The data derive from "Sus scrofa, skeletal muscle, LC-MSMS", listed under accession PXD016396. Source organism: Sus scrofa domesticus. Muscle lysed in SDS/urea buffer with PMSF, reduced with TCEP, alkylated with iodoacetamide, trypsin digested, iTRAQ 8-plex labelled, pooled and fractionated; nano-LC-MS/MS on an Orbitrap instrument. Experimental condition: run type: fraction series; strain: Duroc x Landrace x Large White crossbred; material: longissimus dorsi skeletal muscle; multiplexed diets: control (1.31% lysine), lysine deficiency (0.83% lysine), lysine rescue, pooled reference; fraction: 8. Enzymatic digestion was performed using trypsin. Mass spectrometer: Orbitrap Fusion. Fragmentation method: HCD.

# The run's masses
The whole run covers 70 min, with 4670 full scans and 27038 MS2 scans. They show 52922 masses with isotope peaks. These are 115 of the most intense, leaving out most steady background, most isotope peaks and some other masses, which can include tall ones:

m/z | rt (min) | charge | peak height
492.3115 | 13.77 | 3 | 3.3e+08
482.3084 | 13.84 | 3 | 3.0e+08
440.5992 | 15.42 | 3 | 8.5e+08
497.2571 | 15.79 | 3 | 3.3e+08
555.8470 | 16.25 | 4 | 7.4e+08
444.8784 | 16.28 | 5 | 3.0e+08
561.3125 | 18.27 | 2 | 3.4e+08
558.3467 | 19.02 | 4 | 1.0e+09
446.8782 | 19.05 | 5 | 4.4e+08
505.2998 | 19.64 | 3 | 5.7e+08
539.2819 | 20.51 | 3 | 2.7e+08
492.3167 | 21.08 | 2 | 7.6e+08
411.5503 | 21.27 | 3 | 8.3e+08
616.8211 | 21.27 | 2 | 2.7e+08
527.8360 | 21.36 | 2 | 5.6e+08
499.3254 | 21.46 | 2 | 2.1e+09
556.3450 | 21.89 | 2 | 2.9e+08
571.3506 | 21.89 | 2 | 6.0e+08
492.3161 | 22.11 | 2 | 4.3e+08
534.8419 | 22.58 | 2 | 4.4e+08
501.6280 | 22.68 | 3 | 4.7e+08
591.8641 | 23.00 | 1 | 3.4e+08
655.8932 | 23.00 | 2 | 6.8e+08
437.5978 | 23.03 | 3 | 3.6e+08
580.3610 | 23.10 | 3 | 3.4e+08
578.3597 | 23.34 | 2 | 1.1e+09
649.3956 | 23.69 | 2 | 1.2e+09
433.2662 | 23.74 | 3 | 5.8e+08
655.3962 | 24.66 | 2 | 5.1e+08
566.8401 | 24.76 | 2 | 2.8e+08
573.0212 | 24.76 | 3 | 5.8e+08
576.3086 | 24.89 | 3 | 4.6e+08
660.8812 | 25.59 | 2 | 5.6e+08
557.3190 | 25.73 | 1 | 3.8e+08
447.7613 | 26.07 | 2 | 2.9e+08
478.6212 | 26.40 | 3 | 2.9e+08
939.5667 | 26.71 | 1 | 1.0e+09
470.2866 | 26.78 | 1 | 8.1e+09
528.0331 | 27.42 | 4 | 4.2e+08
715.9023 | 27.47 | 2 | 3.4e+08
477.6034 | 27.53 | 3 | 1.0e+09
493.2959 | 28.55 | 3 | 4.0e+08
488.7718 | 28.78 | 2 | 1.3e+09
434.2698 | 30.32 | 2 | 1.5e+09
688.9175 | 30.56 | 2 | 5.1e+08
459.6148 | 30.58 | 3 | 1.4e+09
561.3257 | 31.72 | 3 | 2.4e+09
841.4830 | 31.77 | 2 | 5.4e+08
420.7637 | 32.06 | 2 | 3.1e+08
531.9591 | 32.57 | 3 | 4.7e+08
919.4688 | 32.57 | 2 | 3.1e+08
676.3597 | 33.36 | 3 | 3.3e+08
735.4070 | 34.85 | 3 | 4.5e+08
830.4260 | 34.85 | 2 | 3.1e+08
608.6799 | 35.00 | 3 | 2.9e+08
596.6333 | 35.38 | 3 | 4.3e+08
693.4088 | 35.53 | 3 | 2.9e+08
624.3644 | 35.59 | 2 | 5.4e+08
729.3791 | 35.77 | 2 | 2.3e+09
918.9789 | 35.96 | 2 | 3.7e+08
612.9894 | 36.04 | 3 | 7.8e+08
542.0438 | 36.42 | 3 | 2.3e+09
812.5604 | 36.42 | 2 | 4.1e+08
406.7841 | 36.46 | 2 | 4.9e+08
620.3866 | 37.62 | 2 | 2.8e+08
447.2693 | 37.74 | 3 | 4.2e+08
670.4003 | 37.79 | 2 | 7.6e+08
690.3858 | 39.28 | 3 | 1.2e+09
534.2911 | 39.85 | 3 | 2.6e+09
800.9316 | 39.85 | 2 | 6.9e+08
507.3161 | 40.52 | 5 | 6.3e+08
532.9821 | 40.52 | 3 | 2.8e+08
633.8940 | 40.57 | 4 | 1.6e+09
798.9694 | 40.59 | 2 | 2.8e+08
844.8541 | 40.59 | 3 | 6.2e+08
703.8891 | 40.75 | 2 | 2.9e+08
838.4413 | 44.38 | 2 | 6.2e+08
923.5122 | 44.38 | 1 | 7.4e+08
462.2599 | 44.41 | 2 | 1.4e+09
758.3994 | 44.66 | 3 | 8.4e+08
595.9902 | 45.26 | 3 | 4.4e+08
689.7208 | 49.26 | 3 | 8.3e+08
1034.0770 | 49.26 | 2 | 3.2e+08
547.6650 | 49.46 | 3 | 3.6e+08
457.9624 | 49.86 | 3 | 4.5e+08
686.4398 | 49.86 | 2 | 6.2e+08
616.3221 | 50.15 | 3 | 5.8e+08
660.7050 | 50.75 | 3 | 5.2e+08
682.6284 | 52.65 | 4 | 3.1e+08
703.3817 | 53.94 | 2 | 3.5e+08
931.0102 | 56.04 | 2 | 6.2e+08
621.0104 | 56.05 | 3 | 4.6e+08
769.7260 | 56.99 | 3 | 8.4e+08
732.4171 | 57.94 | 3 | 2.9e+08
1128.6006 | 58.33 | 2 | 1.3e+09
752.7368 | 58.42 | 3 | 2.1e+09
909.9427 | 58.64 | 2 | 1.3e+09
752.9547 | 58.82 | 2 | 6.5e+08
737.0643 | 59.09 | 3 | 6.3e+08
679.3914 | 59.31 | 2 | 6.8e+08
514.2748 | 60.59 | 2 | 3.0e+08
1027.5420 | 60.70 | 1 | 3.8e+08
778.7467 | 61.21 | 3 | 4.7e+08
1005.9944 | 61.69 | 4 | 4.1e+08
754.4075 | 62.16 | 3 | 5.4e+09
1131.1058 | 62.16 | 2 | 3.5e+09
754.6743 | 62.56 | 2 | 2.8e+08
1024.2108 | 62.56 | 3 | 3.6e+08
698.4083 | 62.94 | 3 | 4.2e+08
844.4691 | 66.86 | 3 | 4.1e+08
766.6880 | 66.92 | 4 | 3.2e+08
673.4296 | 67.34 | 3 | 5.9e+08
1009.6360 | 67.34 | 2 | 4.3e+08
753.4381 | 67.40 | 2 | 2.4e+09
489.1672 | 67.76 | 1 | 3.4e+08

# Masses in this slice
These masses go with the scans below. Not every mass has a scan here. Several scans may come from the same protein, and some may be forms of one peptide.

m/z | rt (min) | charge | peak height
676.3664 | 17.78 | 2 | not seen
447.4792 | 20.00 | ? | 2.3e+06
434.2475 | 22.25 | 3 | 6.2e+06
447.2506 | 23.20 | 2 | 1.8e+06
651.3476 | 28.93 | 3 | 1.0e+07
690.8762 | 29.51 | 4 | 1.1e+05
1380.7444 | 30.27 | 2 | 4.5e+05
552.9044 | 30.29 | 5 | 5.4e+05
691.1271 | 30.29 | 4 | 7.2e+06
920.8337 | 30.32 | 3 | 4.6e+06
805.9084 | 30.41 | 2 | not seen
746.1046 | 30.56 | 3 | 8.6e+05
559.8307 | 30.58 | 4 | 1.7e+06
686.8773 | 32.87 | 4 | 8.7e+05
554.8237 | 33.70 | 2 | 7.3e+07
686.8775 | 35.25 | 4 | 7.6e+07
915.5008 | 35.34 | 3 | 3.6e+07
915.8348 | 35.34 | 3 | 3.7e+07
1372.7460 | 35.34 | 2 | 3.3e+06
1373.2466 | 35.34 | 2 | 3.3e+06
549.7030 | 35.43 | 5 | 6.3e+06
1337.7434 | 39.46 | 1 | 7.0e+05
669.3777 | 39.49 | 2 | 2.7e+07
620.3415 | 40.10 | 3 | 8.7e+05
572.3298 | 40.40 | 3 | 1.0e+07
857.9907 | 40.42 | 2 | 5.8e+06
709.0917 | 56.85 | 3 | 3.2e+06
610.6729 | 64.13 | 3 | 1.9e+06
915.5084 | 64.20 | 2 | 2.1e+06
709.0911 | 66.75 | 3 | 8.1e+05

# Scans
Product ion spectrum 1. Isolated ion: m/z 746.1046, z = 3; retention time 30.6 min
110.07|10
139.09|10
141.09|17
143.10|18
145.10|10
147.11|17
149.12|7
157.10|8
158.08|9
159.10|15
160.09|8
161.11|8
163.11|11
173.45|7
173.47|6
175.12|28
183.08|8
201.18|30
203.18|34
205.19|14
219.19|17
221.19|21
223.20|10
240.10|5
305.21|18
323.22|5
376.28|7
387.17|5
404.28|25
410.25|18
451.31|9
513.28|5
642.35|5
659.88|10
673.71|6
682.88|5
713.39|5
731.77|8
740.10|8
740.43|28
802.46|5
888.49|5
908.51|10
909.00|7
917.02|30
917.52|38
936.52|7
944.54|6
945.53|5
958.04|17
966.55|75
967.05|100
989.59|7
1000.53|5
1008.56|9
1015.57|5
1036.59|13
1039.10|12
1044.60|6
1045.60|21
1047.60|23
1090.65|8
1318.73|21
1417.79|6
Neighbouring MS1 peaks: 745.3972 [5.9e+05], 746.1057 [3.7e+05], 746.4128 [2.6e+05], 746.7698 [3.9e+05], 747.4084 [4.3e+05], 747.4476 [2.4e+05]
Assignment: (+304.21)-VGTTRVPMTGPVK(+304.21)ER [90%]
Ions assigned: y1 175.12; a1 376.28; int PMTG 387.17; b1 404.28; b5++ 410.25; y9++ 659.88; p-H2O+++ 740.10; p-NH3+++ 740.43; b5-NH3 802.46; y14-NH3++ 908.51; y14++ 917.02; y14++ iso1 917.52; y6 989.59; y7 1090.65; y9 1318.73; y10 1417.79

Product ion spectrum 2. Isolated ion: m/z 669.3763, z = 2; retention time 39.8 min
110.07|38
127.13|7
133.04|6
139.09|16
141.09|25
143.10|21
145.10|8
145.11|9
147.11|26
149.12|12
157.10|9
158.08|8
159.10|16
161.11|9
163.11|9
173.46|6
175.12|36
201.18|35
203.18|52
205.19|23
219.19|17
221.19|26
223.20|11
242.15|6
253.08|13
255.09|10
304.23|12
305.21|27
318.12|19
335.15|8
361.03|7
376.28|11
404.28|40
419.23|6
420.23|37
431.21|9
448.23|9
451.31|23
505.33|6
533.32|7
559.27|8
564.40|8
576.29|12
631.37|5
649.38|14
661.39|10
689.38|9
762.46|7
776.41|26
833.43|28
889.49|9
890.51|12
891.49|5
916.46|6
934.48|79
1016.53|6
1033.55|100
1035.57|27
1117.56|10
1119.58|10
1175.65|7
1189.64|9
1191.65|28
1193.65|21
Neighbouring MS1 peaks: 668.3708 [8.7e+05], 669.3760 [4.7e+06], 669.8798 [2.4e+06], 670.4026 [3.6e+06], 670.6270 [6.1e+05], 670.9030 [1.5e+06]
Assignment: (+304.21)-VTGSIQLC(+57.02)R [99%]
Ions assigned: imm. C(cam) 133.04; y1 175.12; y2-NH3 318.12; y2 335.15; a1 376.28; b1 404.28; y3-NH3 431.21; y3 448.23; b2 505.33; y4-NH3 559.27; y4 576.29; b4-H2O 631.37; b4 649.38; y5 689.38; b5 762.46; y6 776.41; y7 833.43; b6 890.51; y8-H2O 916.46; y8 934.48

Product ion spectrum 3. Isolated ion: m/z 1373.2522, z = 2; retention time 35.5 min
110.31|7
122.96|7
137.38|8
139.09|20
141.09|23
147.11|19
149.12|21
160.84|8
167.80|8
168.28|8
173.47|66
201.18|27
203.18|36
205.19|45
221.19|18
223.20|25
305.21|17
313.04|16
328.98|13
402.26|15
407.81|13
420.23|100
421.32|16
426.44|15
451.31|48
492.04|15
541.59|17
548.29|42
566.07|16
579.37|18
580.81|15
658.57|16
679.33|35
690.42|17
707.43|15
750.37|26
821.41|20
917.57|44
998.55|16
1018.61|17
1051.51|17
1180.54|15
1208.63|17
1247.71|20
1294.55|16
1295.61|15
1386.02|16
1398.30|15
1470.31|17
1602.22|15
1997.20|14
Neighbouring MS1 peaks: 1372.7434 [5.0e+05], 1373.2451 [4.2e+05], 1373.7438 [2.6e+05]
Assignment: (+304.21)-DQMAATEQDK(+304.21)TPLQQK(+304.21) isolated at M+1 [85%] / (+304.21)-DQMAATEQ(+0.98)DK(+304.21)TPLQQK(+304.21) [10%]
Deamidation and a 13C precursor both add about 1 Da.
Ions assigned (top candidate): b1 420.23; y1 451.31; b2 548.29; y2 579.37; b3 679.33; y3-NH3 690.42; y3 707.43; b4 750.37; b5 821.41; y5 917.57; y6 1018.61; b7 1051.51; b9 1294.55

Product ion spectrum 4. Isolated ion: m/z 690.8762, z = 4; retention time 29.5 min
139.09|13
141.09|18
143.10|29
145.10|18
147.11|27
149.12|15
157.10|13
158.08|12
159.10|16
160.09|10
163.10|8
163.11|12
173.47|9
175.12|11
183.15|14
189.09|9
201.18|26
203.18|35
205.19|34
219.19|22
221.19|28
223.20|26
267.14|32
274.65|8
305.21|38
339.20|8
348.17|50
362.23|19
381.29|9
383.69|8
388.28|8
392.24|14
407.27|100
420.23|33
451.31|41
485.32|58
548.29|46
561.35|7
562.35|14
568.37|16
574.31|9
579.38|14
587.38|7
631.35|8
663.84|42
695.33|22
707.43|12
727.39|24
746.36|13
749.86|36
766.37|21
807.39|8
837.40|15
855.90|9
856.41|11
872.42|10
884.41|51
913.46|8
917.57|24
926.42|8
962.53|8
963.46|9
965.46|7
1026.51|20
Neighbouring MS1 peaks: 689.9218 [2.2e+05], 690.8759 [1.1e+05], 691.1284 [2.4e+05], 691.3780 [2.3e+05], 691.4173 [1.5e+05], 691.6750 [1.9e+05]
Assignment: (+304.21)-DQM(+15.99)AATEQDK(+304.21)TPLQQK(+304.21) [99%]
Ions assigned: int PLQ 339.20; a1 392.24; b1 420.23; y1 451.31; b2 548.29; y2-NH3 562.35; y2 579.38; b3 695.33; y3 707.43; b4 766.37; b5 837.40; b11-H2O++ 913.46; y5 917.57; y11++ 962.53

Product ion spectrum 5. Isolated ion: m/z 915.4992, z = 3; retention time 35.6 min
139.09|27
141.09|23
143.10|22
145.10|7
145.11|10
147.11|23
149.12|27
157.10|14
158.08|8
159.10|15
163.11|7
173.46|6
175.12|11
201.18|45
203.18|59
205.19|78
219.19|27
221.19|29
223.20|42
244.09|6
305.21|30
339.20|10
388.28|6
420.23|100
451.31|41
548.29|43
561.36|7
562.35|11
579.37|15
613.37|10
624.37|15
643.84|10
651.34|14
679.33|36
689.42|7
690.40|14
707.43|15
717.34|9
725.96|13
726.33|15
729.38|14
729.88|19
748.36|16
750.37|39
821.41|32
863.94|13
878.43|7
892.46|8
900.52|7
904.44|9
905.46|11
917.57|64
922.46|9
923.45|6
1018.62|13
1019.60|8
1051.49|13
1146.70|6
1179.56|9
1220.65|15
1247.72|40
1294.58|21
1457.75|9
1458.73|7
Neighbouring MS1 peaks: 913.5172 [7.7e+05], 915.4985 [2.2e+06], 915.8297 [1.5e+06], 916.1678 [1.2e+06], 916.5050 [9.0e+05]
Compared with scan 4, this peptide measures about 16.00 Da lighter. The peaks in common include that scan's b1, b2, y1, y2, y3 and y5. Moved by the same mass: scan 4's b3 to 679.33, b4 to 750.37, b5 to 821.41.
Assignment: (+304.21)-DQMAATEQDK(+304.21)TPLQQK(+304.21) [99%]
Ions assigned: int QD 244.09; int PLQ 339.20; b1 420.23; y1 451.31; b2 548.29; y2-H2O 561.36; y2-NH3 562.35; y2 579.37; a3 651.34; b3 679.33; y3-H2O 689.42; y3-NH3 690.40; y3 707.43; y7++ 725.96; b4 750.37; b5 821.41; b10++ 863.94; b6-H2O 904.44; b11-H2O++ 905.46; y5 917.57; b6 922.46; y6 1018.62; b7 1051.49; b8 1179.56; b9 1294.58

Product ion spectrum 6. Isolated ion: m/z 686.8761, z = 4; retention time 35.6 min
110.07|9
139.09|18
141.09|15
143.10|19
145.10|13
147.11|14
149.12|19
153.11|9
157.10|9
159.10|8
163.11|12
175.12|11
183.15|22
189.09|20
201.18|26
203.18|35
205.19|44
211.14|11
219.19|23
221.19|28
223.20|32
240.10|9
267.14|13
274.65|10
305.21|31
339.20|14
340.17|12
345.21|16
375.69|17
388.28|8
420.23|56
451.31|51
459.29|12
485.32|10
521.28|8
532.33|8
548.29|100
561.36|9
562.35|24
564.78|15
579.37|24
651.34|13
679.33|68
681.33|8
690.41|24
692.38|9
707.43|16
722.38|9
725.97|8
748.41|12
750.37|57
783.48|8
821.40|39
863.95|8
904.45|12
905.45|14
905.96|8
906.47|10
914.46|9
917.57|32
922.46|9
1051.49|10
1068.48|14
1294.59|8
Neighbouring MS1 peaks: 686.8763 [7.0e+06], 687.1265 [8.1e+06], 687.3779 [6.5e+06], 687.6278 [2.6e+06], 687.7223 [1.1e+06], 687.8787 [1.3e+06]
The same neutral mass as scan 5, at another charge and at about the same time. Recurring here: scan 5's b7, b9, b10++, y1, y2, y3, y5 and y7++.
Assignment: (+304.21)-DQMAATEQDK(+304.21)TPLQQK(+304.21) [99%]
Ions assigned: int PL-CO 183.15; int PL 211.14; b1 420.23; y1 451.31; y5++ 459.29; b2 548.29; y2-H2O 561.36; y2-NH3 562.35; y2 579.37; a3 651.34; b3 679.33; y3-NH3 690.41; y3 707.43; a4 722.38; y7++ 725.97; b4 750.37; y8++ 783.48; b5 821.40; b10++ 863.95; b6-H2O 904.45; b6-NH3 905.45; b11-NH3++ 905.96; b11-NH3++ iso1 906.47; b11++ 914.46; y5 917.57; b6 922.46; b7 1051.49; b9 1294.59

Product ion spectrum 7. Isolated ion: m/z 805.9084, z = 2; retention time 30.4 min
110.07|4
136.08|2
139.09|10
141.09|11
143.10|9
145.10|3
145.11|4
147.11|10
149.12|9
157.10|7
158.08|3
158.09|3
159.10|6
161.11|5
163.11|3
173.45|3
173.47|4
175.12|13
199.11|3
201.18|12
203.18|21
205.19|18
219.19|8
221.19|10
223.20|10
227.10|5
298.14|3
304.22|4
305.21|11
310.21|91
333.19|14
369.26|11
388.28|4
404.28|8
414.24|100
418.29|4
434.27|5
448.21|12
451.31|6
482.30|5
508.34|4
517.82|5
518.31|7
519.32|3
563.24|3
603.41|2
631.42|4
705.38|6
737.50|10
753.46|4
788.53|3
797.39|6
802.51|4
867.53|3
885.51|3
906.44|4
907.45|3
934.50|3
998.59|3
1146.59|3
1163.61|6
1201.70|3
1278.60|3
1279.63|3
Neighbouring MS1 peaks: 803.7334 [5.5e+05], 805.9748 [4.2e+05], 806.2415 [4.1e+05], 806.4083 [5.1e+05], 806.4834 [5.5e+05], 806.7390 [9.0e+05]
Assignment: (+304.21)-REDMVLDDSAR [90%]
Ions assigned: y1-NH3 158.09; y1 175.12; y3 333.19; y4 448.21; y5 563.24; b3 705.38; p-NH3++ 797.39; y8 906.44; b7 1163.61

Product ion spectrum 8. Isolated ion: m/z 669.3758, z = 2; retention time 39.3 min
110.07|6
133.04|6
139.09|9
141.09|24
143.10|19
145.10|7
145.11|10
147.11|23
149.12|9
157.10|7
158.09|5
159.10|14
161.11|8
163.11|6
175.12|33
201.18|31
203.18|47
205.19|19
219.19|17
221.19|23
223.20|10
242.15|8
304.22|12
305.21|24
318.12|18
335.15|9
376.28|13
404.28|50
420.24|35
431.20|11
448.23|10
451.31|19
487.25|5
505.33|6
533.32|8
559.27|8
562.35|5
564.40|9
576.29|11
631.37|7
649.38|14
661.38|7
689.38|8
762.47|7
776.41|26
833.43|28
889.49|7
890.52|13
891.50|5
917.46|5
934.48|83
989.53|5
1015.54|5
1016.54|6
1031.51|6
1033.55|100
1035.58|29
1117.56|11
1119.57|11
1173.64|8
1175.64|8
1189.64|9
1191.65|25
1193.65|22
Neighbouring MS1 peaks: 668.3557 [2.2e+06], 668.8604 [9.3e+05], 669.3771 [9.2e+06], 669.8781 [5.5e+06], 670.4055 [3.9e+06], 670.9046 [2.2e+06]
The same precursor as scan 2 and at about the same time. Shared peaks include that scan's y1, y2, y3, y4, y5, y6, y7 and y8.
Assignment: (+304.21)-VTGSIQLC(+57.02)R [99%]
Ions assigned: imm. C(cam) 133.04; y1-NH3 158.09; y1 175.12; y2-NH3 318.12; y2 335.15; a1 376.28; b1 404.28; y3-NH3 431.20; y3 448.23; b2 505.33; y4-NH3 559.27; b3 562.35; y4 576.29; b4-H2O 631.37; b4 649.38; y5 689.38; b5 762.47; y6 776.41; y7 833.43; b6 890.52; y8-NH3 917.46; y8 934.48

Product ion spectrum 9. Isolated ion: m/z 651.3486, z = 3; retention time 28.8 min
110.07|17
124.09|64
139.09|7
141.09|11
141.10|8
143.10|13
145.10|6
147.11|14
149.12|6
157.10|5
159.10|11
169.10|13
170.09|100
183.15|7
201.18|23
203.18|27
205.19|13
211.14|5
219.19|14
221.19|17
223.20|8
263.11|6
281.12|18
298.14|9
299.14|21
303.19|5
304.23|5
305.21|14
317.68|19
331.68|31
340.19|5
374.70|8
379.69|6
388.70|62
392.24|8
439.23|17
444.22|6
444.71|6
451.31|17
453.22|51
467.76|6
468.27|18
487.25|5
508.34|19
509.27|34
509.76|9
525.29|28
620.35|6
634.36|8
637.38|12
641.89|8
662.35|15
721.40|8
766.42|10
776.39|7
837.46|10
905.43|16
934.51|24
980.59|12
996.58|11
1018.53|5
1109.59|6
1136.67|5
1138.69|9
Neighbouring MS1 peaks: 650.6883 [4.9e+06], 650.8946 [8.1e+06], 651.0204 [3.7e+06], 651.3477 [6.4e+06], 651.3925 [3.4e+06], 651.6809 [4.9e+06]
Assignment: (+304.21)-YGHNELPAEEGK(+304.21) [99%]
Ions assigned: imm. H 110.07; int PAE 298.14; b3++ 331.68; y4-H2O++ 374.70; b4-H2O++ 379.69; b4++ 388.70; b5-H2O++ 444.22; b5-NH3++ 444.71; y1 451.31; b5++ 453.22; y6++ 467.76; b1 468.27; y2 508.34; b6++ 509.76; b2 525.29; y3-NH3 620.35; a3 634.36; y3 637.38; b3 662.35; y4 766.42; b4 776.39; y5 837.46; b5 905.43; y6 934.51; b6 1018.53

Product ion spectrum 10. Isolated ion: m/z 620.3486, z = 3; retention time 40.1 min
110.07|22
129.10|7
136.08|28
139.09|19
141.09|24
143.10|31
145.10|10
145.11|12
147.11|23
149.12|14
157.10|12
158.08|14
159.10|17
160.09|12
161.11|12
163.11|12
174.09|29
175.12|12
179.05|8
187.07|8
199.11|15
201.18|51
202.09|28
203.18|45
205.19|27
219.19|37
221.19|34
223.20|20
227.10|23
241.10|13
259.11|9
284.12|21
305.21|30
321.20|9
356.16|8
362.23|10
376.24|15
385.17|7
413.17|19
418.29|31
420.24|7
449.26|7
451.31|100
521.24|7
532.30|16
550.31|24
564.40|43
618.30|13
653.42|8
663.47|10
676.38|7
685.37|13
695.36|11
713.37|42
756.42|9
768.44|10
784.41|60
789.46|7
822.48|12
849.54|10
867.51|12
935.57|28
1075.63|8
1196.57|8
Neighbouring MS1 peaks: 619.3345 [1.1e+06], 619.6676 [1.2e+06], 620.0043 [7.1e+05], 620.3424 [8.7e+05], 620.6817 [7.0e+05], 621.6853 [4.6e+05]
Assignment: (+304.21)-GSTYAPEGEVLK(+304.21) [99%]
Ions assigned: imm. Y 136.08; int PEG 284.12; b1 362.23; int PEGE 413.17; b2 449.26; y1 451.31; b3-H2O 532.30; b3 550.31; y2 564.40; y3 663.47; a4 685.37; b4-H2O 695.36; b4 713.37; a5 756.42; b5 784.41; y5 849.54; y7 1075.63; b9 1196.57

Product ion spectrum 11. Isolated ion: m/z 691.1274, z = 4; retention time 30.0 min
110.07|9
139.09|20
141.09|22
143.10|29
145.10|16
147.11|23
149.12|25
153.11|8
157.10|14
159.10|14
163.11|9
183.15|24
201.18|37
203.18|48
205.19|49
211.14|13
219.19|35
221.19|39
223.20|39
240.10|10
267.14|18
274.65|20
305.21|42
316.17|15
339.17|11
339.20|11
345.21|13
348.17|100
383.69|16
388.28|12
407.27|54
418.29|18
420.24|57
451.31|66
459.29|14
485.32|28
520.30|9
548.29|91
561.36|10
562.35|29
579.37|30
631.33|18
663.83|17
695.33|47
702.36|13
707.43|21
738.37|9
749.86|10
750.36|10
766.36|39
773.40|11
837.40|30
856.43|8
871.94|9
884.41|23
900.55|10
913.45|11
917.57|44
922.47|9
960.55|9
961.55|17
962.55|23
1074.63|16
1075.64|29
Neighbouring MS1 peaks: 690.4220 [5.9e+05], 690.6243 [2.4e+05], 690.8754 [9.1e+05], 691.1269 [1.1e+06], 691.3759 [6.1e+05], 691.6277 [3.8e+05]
Assignment: (+304.21)-DQM(+15.99)AATEQDK(+304.21)TPLQQK(+304.21) isolated at M+1 [99%]
Ions assigned: int PLQ 339.20; b1 420.24; y1 451.31; y5++ 459.29; a2 520.30; b2 548.29; y2-H2O 561.36; y2-NH3 562.35; y2 579.37; b3-CH4SO 631.33; b3 695.33; b4-CH4SO 702.36; y3 707.43; a4 738.37; b4 766.36; b5-CH4SO 773.40; b5 837.40; b10++ 871.94; y5-NH3 900.55; b11-H2O++ 913.45; y5 917.57; b11++ 922.47; y11++ 962.55

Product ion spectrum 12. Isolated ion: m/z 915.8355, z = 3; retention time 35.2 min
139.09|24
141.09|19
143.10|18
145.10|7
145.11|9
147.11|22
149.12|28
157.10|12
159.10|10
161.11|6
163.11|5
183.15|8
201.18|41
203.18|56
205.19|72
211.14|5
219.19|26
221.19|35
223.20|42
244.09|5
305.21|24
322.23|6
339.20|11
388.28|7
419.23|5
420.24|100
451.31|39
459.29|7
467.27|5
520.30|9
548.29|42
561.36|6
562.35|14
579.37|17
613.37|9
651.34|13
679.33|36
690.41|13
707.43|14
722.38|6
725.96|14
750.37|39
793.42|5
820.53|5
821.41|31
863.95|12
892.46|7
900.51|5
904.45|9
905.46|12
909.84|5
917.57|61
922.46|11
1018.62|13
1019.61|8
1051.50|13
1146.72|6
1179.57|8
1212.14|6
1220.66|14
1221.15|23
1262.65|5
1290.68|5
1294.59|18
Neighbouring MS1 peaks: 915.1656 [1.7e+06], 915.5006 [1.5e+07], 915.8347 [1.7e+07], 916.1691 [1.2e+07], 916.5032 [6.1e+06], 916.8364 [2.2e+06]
Assignment: (+304.21)-DQMAATEQDK(+304.21)TPLQQK(+304.21) isolated at M+1 [99%]
Ions assigned: int PL-CO 183.15; int PL 211.14; int QD 244.09; int PLQ 339.20; b1 420.24; y1 451.31; y5++ 459.29; a2 520.30; b2 548.29; y2-H2O 561.36; y2-NH3 562.35; y2 579.37; a3 651.34; b3 679.33; y3-NH3 690.41; y3 707.43; a4 722.38; y7++ 725.96; b4 750.37; a5 793.42; b5 821.41; b10++ 863.95; b6-H2O 904.45; b11-H2O++ 905.46; p-NH3+++ 909.84; y5 917.57; b6 922.46; y6 1018.62; b7 1051.50; b8 1179.57; b9 1294.59

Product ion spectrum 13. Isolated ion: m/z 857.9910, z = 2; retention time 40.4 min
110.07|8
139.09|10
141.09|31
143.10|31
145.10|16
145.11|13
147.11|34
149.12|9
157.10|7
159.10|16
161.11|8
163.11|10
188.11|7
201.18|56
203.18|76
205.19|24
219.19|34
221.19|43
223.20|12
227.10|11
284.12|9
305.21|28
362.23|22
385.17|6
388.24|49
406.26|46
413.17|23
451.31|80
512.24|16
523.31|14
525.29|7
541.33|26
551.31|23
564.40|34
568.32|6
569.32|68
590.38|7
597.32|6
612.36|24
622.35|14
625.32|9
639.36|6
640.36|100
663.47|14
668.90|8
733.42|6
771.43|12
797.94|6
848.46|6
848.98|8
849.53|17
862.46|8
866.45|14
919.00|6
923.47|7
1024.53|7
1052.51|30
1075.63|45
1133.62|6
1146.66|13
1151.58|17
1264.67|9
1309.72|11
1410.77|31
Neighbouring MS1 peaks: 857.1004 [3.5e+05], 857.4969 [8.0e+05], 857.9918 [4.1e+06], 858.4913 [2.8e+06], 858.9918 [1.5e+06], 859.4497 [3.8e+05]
Against scan 10, this peptide measures about 144.06 Da lighter. The peaks in common include that scan's y1, y2, y3, y5 and y7. Moved by the same mass: scan 10's b3 to 406.26 (b1 here), b4 to 569.32 (b2 here), b5 to 640.36 (b3 here), b9 to 1052.51 (b7 here).
Assignment: (+304.21)-TYAPEGEVLK(+304.21) [99%]
Ions assigned: int PE 227.10; int PEG 284.12; b1 406.26; int PEGE 413.17; y1 451.31; int PEGEV 512.24; a2 541.33; b2-H2O 551.31; y2 564.40; b2 569.32; a3 612.36; b3-H2O 622.35; int PEGEVL 625.32; b3 640.36; y3 663.47; p-H2O++ 848.98; y5 849.53; b5 866.45; b6 923.47; b7 1052.51; y7 1075.63; y8 1146.66; b8 1151.58; b9 1264.67; y9 1309.72

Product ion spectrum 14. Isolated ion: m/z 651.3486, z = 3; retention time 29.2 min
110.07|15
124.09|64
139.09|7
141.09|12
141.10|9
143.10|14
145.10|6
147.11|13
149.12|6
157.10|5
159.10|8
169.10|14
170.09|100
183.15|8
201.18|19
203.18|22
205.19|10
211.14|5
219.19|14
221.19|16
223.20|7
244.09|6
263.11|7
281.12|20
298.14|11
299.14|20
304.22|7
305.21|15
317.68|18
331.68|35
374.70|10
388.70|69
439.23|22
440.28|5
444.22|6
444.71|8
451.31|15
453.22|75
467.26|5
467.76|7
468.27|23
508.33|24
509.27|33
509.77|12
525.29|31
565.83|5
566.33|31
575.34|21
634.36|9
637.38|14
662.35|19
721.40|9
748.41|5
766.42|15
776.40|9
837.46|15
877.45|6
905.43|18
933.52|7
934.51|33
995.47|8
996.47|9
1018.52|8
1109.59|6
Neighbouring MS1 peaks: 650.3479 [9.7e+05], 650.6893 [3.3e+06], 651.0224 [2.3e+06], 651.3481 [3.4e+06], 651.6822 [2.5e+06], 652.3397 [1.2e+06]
The same precursor as scan 9 and at about the same time. Recurring here: that scan's b6++, y1, y2, y3, y4, y5, y6 and y6++.
Assignment: (+304.21)-YGHNELPAEEGK(+304.21) [99%]
Ions assigned: imm. H 110.07; int PA-CO 141.10; int PA 169.10; int LP-CO 183.15; int LP 211.14; int NE 244.09; int PAE 298.14; b3++ 331.68; y4-H2O++ 374.70; b4++ 388.70; a1 440.28; b5-H2O++ 444.22; b5-NH3++ 444.71; y1 451.31; b5++ 453.22; y6++ 467.76; b1 468.27; y2 508.33; b6++ 509.77; b2 525.29; a3 634.36; y3 637.38; b3 662.35; y4-H2O 748.41; y4 766.42; b4 776.40; y5 837.46; a5 877.45; b5 905.43; y6 934.51; b6 1018.52

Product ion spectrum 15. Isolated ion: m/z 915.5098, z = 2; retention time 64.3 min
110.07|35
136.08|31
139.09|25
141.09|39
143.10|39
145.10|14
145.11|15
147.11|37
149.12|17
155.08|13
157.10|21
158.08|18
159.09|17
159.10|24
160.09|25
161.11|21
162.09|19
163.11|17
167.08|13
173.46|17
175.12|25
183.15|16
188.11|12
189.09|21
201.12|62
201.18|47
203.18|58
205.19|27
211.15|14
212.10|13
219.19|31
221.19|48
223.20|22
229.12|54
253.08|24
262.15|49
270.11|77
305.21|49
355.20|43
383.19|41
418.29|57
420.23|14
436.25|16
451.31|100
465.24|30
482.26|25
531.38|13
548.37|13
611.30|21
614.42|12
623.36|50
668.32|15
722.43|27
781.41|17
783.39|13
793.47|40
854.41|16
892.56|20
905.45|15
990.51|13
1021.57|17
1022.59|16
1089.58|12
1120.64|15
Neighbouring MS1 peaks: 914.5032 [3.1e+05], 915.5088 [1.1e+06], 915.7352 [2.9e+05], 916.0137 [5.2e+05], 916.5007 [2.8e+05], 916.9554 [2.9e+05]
Assignment: DIVPGDIVEVAVGDK(+304.21) [99%]
Ions assigned: a2 201.12; b2 229.12; int PGD 270.11; int PGDI 383.19; y1 451.31; b5 482.26; int PGDIVE 611.30; y3 623.36; y4 722.43; y5 793.47; y7 1021.57; y8 1120.64

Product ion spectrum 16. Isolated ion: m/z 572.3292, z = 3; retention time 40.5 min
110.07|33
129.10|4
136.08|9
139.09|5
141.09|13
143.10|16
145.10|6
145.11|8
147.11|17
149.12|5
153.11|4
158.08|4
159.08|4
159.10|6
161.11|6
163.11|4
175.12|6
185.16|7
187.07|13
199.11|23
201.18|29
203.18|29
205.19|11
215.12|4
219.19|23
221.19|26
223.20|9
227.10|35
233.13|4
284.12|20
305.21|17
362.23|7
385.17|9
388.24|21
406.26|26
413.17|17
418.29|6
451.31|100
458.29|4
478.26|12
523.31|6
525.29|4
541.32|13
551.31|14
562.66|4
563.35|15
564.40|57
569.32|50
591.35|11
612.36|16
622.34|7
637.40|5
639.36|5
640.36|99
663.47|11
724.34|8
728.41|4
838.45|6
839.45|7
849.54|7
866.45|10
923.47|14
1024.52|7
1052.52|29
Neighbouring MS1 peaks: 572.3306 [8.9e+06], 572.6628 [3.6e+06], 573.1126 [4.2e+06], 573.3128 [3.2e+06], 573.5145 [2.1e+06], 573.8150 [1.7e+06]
Same neutral mass as scan 13, at another charge and at about the same time. Shared peaks include that scan's b3, b5, b6, b7, y1, y2, y3 and y5.
Assignment: (+304.21)-TYAPEGEVLK(+304.21) [99%]
Ions assigned: imm. Y 136.08; int EG 187.07; int PE-CO 199.11; int PE 227.10; int PEG 284.12; cleaved tag 305.21; y4-NH3++ 388.24; b1 406.26; int PEGE 413.17; y1 451.31; a2 541.32; b2-H2O 551.31; y2 564.40; b2 569.32; a3 612.36; b3-H2O 622.34; b3 640.36; y3 663.47; y5 849.54; b5 866.45; b6 923.47; a7 1024.52; b7 1052.52

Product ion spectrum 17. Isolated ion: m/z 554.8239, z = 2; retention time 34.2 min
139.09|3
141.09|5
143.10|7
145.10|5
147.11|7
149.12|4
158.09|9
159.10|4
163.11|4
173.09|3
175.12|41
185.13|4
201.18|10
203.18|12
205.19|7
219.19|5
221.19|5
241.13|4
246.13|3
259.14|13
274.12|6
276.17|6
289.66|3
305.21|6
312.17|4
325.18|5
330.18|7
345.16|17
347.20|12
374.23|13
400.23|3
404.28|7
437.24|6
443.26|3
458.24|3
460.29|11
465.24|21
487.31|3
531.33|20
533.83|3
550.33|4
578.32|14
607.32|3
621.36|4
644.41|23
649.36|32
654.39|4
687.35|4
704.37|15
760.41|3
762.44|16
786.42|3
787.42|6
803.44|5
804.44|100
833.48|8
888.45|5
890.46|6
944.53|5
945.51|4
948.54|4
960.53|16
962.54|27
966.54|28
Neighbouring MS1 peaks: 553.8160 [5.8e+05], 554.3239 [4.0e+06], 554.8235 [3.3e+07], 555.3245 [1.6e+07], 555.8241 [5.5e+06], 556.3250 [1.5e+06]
Assignment: (+304.21)-C(+57.02)LALATR [99%]
Ions assigned: y1-NH3 158.09; y1 175.12; y2-NH3 259.14; y2 276.17; y3-NH3 330.18; y3 347.20; a1 437.24; y4-NH3 443.26; y4 460.29; b1 465.24; y5 531.33; a2 550.33; b2 578.32; a3 621.36; y6 644.41; b3 649.36; b4 762.44; b5 833.48

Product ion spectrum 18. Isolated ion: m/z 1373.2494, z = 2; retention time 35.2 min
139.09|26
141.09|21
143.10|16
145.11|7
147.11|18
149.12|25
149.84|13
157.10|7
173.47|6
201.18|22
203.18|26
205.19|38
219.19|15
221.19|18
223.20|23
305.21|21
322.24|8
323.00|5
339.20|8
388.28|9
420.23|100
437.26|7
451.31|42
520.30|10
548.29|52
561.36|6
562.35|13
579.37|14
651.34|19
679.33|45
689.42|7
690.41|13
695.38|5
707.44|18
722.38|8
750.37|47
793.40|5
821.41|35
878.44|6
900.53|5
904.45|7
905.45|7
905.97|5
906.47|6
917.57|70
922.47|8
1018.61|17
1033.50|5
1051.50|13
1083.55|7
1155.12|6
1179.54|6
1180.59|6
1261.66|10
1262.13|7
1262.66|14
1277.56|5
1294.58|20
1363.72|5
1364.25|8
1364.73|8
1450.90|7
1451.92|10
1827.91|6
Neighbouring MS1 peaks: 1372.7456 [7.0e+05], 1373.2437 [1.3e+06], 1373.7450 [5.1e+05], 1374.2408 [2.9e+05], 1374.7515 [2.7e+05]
Assignment: (+304.21)-DQMAATEQDK(+304.21)TPLQQK(+304.21) isolated at M+1 [99%]
Ions assigned: cleaved tag 305.21; b1 420.23; y1 451.31; a2 520.30; b2 548.29; y2-H2O 561.36; y2-NH3 562.35; y2 579.37; a3 651.34; b3 679.33; y3-H2O 689.42; y3-NH3 690.41; y3 707.44; a4 722.38; b4 750.37; b5 821.41; y5-NH3 900.53; b6-H2O 904.45; b11-H2O++ 905.45; b11-NH3++ 905.97; b11-NH3++ iso1 906.47; y5 917.57; b6 922.47; y6 1018.61; b7-H2O 1033.50; b7 1051.50; b14++ 1083.55; b8 1179.54; b9-NH3 1277.56; b9 1294.58; p-H2O++ 1363.72; p-NH3++ 1364.25; y7 1450.90; b11 1827.91

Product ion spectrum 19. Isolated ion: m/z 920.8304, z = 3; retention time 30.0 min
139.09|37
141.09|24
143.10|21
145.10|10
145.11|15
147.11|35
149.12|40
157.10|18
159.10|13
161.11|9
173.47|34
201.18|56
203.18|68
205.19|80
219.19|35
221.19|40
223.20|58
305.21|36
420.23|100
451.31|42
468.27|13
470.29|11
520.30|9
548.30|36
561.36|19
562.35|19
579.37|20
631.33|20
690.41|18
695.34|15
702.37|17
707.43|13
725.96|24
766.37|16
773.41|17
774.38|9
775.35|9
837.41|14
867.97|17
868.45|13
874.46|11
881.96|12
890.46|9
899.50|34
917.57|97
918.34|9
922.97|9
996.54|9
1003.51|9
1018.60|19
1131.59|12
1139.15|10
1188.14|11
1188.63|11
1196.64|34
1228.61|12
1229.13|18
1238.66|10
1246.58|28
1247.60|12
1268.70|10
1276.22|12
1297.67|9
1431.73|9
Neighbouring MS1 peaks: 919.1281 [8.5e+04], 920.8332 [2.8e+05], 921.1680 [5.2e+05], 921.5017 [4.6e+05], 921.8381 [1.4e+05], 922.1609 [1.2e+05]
Same neutral mass as scan 4, at another charge. Shared peaks include that scan's b2, b3, b4, b5, y1, y2, y3 and y5.
Assignment: (+304.21)-DQM(+15.99)AATEQDK(+304.21)TPLQQK(+304.21) [99%]
Ions assigned: b1 420.23; y1 451.31; a2 520.30; b2 548.30; y2-NH3 562.35; y2 579.37; b3-CH4SO 631.33; y3-NH3 690.41; b3 695.34; b4-CH4SO 702.37; y3 707.43; y7++ 725.96; b4 766.37; b5-CH4SO 773.41; b5 837.41; p-CH4SO+++ 899.50; y5 917.57; y6 1018.60; b9-CH4SO 1246.58

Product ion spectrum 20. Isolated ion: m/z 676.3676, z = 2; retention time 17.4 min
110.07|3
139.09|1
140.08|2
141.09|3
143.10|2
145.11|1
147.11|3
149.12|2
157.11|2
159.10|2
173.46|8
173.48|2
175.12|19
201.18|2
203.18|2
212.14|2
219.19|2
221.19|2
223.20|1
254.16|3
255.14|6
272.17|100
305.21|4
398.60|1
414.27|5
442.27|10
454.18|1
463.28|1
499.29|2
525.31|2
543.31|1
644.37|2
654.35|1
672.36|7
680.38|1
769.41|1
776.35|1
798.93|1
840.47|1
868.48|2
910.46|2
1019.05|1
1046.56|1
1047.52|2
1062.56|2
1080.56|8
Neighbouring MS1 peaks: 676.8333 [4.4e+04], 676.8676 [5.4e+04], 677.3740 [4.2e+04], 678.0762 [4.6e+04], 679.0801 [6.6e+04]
Assignment: (+304.21)-HTEPVPDPR [99%]
Ions assigned: imm. H 110.07; y1-H2O 157.11; y1 175.12; y2-H2O 254.16; y2-NH3 255.14; y2 272.17; a1 414.27; b1 442.27; b2-H2O 525.31; b2 543.31; a3 644.37; b3-H2O 654.35; b3 672.36; y6 680.38; b4 769.41; b5 868.48; y8 910.46; b7-H2O 1062.56; b7 1080.56

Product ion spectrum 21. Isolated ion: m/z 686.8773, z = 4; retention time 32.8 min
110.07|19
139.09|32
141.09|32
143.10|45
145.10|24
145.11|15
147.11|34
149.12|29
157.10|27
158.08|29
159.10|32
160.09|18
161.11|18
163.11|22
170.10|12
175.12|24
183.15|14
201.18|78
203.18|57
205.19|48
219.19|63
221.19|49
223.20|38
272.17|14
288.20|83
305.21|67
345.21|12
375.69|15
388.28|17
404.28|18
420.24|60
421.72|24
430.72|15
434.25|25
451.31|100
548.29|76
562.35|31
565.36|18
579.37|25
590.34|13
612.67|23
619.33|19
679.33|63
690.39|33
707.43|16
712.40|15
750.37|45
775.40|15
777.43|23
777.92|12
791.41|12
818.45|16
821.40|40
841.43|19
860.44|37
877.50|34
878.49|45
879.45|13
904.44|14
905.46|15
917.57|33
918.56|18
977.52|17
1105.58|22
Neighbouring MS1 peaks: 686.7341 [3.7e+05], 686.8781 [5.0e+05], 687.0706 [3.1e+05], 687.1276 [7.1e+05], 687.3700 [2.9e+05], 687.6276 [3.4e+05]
Same neutral mass as scan 5, in a different charge state, but 3 min earlier. Shared peaks include that scan's b1, b2, b3, b4, b5, y1, y2 and y3.
Assignment: (+304.21)-DQMAATEQDK(+304.21)TPLQQK(+304.21) [99%]
Ions assigned: cleaved tag 305.21; b1 420.24; y1 451.31; b2 548.29; y2-NH3 562.35; y2 579.37; b3 679.33; y3 707.43; b4 750.37; int QDK(+304.21)T 777.43; b5 821.40; b6-H2O 904.44; b11-H2O++ 905.46

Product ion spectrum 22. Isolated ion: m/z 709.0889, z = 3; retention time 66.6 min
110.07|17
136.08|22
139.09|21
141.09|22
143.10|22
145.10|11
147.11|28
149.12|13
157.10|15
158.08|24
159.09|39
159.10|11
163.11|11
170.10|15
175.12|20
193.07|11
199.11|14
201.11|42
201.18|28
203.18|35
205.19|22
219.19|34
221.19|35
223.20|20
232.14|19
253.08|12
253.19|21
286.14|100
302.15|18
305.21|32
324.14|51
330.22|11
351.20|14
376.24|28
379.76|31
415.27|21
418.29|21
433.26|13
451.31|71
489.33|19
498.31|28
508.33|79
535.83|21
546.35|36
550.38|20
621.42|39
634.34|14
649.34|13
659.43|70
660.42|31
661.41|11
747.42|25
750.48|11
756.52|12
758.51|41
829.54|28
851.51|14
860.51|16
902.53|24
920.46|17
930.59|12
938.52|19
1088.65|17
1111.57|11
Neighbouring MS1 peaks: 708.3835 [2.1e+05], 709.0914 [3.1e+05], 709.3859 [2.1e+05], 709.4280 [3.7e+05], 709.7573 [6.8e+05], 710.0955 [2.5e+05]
Assignment: (+304.21)-AIGIVATTGVSTEIGK(+304.21) [99%]
Ions assigned: b1 376.24; y1 451.31; b2 489.33; y2 508.33; b3 546.35; y3 621.42; b4 659.43; b5 758.51; b6 829.54; y5 851.51; b7 930.59; y6 938.52; b9 1088.65

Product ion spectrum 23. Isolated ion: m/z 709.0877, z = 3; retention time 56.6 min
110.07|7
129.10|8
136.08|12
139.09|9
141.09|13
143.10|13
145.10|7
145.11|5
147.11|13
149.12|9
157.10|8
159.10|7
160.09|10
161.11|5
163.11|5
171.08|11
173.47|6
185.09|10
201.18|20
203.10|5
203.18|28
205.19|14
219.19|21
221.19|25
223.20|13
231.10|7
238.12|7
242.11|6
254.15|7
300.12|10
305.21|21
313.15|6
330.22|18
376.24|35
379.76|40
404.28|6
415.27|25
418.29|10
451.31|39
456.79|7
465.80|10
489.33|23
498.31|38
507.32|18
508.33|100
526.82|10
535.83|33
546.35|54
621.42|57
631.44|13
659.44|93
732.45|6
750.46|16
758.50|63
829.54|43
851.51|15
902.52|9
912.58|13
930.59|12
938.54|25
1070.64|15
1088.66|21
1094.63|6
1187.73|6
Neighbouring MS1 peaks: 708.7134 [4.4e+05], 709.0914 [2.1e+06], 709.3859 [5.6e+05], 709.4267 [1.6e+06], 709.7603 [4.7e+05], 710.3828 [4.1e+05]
Same precursor as scan 22, but 10 min earlier. Recurring here: that scan's b6, b7, b9, y1, y2, y3, y5 and y6.
Assignment: (+304.21)-AIGIVATTGVSTEIGK(+304.21) [99%]
Ions assigned: int GV-CO 129.10; int GV 157.10; int TT-H2O 185.09; int TT 203.10; int TE 231.10; b1 376.24; y1 451.31; b2 489.33; y2 508.33; b3 546.35; y3 621.42; a4 631.44; b4 659.44; y4-H2O 732.45; y4 750.46; b5 758.50; b6 829.54; y5 851.51; b7-H2O 912.58; b7 930.59; y6 938.54; b9-H2O 1070.64; b9 1088.66; y8 1094.63; b10 1187.73

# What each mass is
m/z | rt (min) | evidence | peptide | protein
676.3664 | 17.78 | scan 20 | (+304.21)-HTEPVPDPR | ATP2A1
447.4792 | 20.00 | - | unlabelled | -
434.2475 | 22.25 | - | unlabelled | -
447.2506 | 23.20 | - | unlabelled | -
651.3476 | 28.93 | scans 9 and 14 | (+304.21)-YGHNELPAEEGK(+304.21) | ATP2A1
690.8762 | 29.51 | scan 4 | (+304.21)-DQM(+15.99)AATEQDK(+304.21)TPLQQK(+304.21) | ATP2A1
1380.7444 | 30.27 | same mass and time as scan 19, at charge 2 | (+304.21)-DQM(+15.99)AATEQDK(+304.21)TPLQQK(+304.21) | ATP2A1
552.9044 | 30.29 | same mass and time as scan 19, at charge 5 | (+304.21)-DQM(+15.99)AATEQDK(+304.21)TPLQQK(+304.21) | ATP2A1
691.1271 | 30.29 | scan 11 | (+304.21)-DQM(+15.99)AATEQDK(+304.21)TPLQQK(+304.21) isolated at M+1 | ATP2A1
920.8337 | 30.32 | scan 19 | (+304.21)-DQM(+15.99)AATEQDK(+304.21)TPLQQK(+304.21) | ATP2A1
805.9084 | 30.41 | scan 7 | (+304.21)-REDMVLDDSAR | ATP2A1
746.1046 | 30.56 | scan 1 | (+304.21)-VGTTRVPMTGPVK(+304.21)ER | ATP2A1
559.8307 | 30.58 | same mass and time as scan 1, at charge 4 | (+304.21)-VGTTRVPMTGPVK(+304.21)ER | ATP2A1
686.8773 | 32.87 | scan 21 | (+304.21)-DQMAATEQDK(+304.21)TPLQQK(+304.21) | ATP2A1
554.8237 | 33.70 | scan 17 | (+304.21)-C(+57.02)LALATR | ATP2A1
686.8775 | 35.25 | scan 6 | (+304.21)-DQMAATEQDK(+304.21)TPLQQK(+304.21) | ATP2A1
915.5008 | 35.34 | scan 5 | (+304.21)-DQMAATEQDK(+304.21)TPLQQK(+304.21) | ATP2A1
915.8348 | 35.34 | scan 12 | (+304.21)-DQMAATEQDK(+304.21)TPLQQK(+304.21) isolated at M+1 | ATP2A1
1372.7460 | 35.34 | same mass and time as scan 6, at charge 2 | (+304.21)-DQMAATEQDK(+304.21)TPLQQK(+304.21) | ATP2A1
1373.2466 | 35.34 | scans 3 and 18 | (+304.21)-DQMAATEQDK(+304.21)TPLQQK(+304.21) isolated at M+1 | ATP2A1
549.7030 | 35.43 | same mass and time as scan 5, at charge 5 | (+304.21)-DQMAATEQDK(+304.21)TPLQQK(+304.21) | ATP2A1
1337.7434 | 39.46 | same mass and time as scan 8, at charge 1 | (+304.21)-VTGSIQLC(+57.02)R | ATP2A1
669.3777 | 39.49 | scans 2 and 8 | (+304.21)-VTGSIQLC(+57.02)R | ATP2A1
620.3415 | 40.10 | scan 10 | (+304.21)-GSTYAPEGEVLK(+304.21) | ATP2A1
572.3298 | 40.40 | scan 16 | (+304.21)-TYAPEGEVLK(+304.21) | ATP2A1
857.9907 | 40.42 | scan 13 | (+304.21)-TYAPEGEVLK(+304.21) | ATP2A1
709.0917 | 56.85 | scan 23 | (+304.21)-AIGIVATTGVSTEIGK(+304.21) | ATP2A1
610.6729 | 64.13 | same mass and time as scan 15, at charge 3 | DIVPGDIVEVAVGDK(+304.21) | ATP2A1
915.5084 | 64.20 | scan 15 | DIVPGDIVEVAVGDK(+304.21) | ATP2A1
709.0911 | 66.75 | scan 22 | (+304.21)-AIGIVATTGVSTEIGK(+304.21) | ATP2A1

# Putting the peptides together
- Scans 1, 2, 3, 4, 5, 6, 7, 8, 9, 10, 11, 12, 13, 14, 15, 16, 17, 18, 19, 20, 21, 22 and 23: 11 peptides of Calcium-transporting ATPase (ATP2A1, A0A8D1AY45). These scans cover residues 36-47, 144-158, 190-198, 219-234, 237-252, 386-397, 529-543, 560-566, 572-582 and 606-614 of its 1078 residues.